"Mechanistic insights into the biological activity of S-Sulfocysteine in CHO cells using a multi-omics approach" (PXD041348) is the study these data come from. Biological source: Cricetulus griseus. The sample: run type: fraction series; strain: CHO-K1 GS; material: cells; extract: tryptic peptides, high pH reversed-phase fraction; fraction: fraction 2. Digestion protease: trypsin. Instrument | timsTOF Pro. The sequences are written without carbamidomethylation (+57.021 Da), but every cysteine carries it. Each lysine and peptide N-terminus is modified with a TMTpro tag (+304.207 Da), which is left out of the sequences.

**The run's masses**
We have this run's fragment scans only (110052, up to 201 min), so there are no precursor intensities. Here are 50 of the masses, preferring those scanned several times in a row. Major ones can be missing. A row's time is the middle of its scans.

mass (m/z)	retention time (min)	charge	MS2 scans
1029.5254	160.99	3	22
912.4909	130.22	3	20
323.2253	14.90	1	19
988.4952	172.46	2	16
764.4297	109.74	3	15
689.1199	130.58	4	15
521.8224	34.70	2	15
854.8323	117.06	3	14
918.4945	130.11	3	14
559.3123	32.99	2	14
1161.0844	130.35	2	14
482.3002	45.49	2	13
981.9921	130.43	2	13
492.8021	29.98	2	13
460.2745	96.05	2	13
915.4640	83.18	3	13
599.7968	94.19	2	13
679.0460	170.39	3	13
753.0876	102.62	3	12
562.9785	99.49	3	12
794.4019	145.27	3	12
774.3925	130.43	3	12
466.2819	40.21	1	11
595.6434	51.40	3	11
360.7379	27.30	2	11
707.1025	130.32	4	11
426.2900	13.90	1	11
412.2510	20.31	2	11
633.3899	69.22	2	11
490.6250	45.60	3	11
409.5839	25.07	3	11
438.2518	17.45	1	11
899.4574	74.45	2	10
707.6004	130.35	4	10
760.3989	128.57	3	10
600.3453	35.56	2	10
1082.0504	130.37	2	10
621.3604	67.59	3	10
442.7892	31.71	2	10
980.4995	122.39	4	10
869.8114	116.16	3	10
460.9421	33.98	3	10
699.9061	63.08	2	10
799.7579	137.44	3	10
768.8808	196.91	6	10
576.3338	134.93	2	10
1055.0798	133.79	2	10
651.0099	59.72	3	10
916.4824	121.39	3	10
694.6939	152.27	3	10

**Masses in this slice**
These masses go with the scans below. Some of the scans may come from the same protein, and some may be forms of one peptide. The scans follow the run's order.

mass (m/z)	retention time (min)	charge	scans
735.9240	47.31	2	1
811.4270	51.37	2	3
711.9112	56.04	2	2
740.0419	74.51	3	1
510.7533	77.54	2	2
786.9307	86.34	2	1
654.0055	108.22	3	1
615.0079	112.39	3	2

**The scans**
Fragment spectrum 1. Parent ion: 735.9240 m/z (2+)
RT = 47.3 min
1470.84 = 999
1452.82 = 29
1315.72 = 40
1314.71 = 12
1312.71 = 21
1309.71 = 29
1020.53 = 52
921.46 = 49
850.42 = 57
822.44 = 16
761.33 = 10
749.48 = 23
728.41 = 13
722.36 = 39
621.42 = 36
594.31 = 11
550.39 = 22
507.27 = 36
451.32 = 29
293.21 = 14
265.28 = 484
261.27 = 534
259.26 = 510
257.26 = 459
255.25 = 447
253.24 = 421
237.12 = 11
Match: SDSQQAVK
How sure: high
Next best: -
Fragment ions:
mz,ion
451.32,y1
507.27,b2
550.39,y2
594.31,b3
621.42,y3
722.36,b4
749.48,y4
850.42,b5
921.46,b6
1020.53,b7
1470.84,precursor

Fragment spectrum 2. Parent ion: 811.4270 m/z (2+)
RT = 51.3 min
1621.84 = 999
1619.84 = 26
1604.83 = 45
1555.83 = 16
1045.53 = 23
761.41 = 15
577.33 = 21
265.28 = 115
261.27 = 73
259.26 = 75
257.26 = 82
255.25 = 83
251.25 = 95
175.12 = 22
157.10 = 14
Match: SANPSPSSSALGSR
How sure: low
Next best: -
Fragment ions:
mz,ion
175.12,y1
577.33,b3
761.41,b5
1045.53,y11
1621.84,precursor

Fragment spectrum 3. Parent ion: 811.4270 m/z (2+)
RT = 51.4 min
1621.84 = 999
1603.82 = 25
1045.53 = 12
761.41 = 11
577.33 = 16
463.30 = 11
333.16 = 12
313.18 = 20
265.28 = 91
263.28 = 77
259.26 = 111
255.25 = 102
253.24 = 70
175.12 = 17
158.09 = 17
Match: SANPSPSSSALGSR
How sure: low
Next best: -
Fragment ions:
mz,ion
158.09,y1-NH3
175.12,y1
577.33,b3
761.41,b5
1045.53,y11
1621.84,precursor

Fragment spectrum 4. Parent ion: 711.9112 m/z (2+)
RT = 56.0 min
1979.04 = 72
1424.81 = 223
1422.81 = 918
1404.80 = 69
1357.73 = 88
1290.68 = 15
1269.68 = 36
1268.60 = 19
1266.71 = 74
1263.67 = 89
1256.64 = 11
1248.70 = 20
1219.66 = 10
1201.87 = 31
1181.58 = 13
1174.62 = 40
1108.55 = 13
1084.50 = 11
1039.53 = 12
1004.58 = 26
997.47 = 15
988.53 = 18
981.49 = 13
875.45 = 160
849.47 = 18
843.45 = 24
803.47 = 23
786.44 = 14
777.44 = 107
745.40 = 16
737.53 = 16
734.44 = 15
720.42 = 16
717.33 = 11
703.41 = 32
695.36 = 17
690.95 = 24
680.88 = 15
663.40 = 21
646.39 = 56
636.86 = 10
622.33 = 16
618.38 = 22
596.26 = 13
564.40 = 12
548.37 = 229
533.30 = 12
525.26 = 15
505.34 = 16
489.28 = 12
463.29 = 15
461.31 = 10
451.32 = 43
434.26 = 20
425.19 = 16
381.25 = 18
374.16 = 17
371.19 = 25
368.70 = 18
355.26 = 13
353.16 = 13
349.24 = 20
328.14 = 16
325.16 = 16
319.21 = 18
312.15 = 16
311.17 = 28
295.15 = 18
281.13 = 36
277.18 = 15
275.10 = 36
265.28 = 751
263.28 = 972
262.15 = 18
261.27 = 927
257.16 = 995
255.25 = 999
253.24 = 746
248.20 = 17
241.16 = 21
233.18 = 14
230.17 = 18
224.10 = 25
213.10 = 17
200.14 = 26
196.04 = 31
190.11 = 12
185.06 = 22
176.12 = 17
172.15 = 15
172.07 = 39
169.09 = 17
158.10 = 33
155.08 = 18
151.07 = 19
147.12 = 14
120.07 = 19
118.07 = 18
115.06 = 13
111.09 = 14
Match: NNINDPK
How sure: high
Next best: -
Fragment ions:
mz,ion
451.32,y1
533.30,b2
548.37,y2
618.38,a3
646.39,b3
663.40,y3
703.41,precursor-NH3++
777.44,y4
875.45,b5
1004.58,y6
1422.81,precursor

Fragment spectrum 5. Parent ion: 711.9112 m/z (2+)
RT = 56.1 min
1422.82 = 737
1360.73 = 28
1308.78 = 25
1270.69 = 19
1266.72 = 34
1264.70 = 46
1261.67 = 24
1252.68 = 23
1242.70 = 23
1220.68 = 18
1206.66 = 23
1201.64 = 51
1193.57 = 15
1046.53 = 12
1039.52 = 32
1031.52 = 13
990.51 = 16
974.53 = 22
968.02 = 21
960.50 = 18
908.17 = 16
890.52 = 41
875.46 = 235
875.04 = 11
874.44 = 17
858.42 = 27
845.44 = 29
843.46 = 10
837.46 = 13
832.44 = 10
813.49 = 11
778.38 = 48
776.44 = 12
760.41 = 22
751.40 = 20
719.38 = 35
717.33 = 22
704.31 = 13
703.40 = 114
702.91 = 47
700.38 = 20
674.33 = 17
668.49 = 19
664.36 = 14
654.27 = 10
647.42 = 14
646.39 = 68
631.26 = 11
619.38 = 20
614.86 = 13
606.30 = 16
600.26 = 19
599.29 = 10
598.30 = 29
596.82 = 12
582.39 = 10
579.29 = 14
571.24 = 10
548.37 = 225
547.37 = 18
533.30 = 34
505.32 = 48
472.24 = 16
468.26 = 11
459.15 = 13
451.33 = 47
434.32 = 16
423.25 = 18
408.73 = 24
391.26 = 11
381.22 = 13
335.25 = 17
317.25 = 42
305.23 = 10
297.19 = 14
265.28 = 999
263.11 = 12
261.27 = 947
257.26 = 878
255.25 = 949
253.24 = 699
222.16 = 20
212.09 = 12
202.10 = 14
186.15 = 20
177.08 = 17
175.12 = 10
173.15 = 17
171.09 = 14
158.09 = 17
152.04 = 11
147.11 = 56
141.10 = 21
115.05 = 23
The same precursor as scan 4 and at about the same time. The peaks in common include scan 4's b2, b3, b5 and y2.
Match: NNINDPK
How sure: high
Next best: -
Fragment ions:
mz,ion
391.26,a1
533.30,b2
548.37,y2
646.39,b3
702.91,precursor-H2O++
703.40,precursor-NH3++
760.41,b4
858.42,b5-NH3
875.46,b5
890.52,y5
1422.82,precursor

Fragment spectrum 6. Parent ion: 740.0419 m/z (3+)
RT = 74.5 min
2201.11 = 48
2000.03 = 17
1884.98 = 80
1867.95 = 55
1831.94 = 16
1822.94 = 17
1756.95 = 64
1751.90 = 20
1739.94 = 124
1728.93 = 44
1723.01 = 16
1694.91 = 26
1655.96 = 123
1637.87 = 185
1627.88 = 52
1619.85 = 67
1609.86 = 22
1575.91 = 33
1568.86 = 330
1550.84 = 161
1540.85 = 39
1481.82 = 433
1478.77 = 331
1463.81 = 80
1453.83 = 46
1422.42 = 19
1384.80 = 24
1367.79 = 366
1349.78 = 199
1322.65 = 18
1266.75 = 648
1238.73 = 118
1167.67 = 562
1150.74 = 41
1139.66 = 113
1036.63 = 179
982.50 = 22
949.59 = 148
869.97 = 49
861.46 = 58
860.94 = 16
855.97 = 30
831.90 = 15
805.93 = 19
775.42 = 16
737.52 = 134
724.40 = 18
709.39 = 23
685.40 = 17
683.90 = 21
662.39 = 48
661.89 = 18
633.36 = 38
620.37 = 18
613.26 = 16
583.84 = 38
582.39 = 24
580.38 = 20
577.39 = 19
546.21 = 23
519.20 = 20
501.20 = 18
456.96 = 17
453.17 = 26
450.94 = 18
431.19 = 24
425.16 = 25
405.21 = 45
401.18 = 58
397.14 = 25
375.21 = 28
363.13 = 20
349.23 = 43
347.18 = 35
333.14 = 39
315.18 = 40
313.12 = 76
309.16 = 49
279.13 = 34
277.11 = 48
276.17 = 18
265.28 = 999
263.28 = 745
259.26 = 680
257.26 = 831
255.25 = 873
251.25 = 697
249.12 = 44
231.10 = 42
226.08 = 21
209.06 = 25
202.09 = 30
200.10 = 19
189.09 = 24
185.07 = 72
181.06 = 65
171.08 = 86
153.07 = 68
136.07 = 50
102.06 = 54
Match: KPDSMVTNSSTENEA
How sure: very high
Next best: -
Fragment ions:
mz,ion
102.06,imm E
333.14,y3
546.21,y5-NH3
737.52,b1
869.97,b11-H2O++
949.59,b3
1036.63,b4
1167.67,b5
1266.75,b6
1349.78,b7-H2O
1367.79,b7
1453.83,a8
1463.81,b8-H2O
1481.82,b8
1550.84,b9-H2O
1568.86,b9
1637.87,b10-H2O
1739.94,b11-NH3
1756.95,b11
1867.95,b12-H2O
2000.03,b13

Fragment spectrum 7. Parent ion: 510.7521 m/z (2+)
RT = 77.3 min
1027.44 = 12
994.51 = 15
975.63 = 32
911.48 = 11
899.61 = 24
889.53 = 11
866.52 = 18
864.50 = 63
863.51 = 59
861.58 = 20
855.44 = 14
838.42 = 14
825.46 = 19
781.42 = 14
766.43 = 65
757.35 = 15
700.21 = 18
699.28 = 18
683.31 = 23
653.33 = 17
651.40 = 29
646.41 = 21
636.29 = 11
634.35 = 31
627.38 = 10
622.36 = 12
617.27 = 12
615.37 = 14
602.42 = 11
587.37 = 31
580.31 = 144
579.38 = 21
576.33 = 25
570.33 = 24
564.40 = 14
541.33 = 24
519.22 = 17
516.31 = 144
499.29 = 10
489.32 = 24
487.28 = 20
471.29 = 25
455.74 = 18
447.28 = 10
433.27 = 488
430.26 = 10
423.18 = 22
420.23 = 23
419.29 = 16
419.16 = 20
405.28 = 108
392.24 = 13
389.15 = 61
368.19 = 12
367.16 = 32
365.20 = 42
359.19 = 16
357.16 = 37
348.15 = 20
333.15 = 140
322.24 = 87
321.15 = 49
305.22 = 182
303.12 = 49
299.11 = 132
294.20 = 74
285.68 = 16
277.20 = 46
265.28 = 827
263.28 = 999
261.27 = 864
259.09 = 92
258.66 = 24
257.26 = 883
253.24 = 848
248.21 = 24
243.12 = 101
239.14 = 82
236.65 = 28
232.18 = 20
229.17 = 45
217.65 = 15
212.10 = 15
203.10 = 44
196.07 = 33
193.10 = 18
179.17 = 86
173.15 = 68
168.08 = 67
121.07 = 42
Match: unidentified

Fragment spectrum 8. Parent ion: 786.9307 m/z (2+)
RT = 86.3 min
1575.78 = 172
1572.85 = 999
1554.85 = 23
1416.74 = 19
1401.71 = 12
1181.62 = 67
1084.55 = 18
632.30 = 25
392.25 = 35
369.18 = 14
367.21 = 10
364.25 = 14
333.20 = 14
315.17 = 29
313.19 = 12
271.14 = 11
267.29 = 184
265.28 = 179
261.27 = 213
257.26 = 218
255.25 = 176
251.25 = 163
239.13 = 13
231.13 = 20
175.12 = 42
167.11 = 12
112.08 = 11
Match: SPPLLESPDASR
How sure: high
Next best: -
Fragment ions:
mz,ion
315.17,y3-H2O
364.25,a1
392.25,b1
632.30,y6
1084.55,y10
1181.62,y11
1572.85,precursor

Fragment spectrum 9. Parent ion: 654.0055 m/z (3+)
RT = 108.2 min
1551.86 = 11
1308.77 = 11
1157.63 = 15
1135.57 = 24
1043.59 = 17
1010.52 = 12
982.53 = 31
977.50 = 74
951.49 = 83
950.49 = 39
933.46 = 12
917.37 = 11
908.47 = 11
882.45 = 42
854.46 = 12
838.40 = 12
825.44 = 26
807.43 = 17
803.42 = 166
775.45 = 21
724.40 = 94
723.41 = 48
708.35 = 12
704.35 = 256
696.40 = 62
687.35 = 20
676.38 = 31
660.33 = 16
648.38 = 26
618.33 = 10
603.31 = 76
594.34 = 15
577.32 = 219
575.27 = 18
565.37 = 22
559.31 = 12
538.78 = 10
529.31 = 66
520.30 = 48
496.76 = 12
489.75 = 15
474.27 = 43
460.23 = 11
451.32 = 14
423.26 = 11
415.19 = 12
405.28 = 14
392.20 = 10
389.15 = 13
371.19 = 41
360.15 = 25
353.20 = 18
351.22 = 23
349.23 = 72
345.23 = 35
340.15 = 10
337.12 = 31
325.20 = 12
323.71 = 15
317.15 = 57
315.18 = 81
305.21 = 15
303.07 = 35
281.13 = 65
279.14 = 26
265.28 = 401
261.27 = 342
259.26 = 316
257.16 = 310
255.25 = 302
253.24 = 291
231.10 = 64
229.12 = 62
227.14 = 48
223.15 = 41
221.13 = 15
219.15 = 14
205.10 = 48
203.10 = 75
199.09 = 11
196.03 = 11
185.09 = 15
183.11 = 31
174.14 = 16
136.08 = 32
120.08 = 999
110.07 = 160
Match: GASGFTGQFVTEEVAR
How sure: very high
Next best: -
Fragment ions:
mz,ion
120.08,imm F
229.12,y2-NH3
345.23,y3
405.28,a2
474.27,y4
520.30,b3
559.31,b4-H2O
577.32,b4
603.31,y5
696.40,a5
704.35,y6
724.40,b5
803.42,y7
807.43,b6-H2O
825.44,b6
882.45,b7
933.46,y8-NH3
950.49,y8
982.53,a8
1010.52,b8
1135.57,y10

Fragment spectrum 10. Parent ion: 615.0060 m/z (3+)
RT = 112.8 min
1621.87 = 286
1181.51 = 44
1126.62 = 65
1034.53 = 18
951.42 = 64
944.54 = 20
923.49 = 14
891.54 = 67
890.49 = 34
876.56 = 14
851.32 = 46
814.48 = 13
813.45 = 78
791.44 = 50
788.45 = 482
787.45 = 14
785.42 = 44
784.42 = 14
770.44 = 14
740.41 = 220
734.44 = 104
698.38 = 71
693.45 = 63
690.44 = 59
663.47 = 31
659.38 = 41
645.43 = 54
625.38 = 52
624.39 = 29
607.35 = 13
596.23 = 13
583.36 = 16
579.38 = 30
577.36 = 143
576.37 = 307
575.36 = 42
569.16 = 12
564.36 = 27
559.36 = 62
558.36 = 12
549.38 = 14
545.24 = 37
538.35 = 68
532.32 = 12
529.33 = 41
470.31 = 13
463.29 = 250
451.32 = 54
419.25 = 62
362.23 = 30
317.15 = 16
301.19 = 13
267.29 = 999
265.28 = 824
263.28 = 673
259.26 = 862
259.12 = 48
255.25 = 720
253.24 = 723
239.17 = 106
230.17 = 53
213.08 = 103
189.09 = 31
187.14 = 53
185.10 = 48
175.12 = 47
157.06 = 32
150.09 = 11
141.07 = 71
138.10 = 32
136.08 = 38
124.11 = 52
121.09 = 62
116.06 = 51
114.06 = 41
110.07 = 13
Match: GTIPDMIADSSK
How sure: very high
Next best: -
Fragment ions:
mz,ion
362.23,b1
451.32,y1
463.29,b2
538.35,y2
558.36,b3-H2O
576.37,b3
625.38,y3
740.41,y4
770.44,b5-H2O
788.45,b5

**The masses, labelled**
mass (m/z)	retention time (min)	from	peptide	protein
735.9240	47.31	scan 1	SDSQQAVK	Snx17
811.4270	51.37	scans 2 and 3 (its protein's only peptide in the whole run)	SANPSPSSSALGSR (uncertain)	C3H10orf88, if the peptide is right (rests on one peptide)
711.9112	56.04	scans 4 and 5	NNINDPK	Kank1
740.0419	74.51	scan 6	KPDSMVTNSSTENEA	Dynein light intermediate chain (G3H656)
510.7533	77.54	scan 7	no label	-
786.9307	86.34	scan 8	SPPLLESPDASR	Snx17
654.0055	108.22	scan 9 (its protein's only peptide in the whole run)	GASGFTGQFVTEEVAR	Sccpdh (rests on one peptide)
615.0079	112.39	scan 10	GTIPDMIADSSK	Dynein light intermediate chain (G3H656)

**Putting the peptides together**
- Scans 1 and 8: 2 peptides of Sorting nexin-17 (Snx17, G3GXT9). These scans cover residues 407-426 of its 470 residues.
- Scans 6 and 10: 2 peptides of Dynein light intermediate chain (I79_005807, G3H656). These scans cover residues 117-128 and 605-619 of its 619 residues.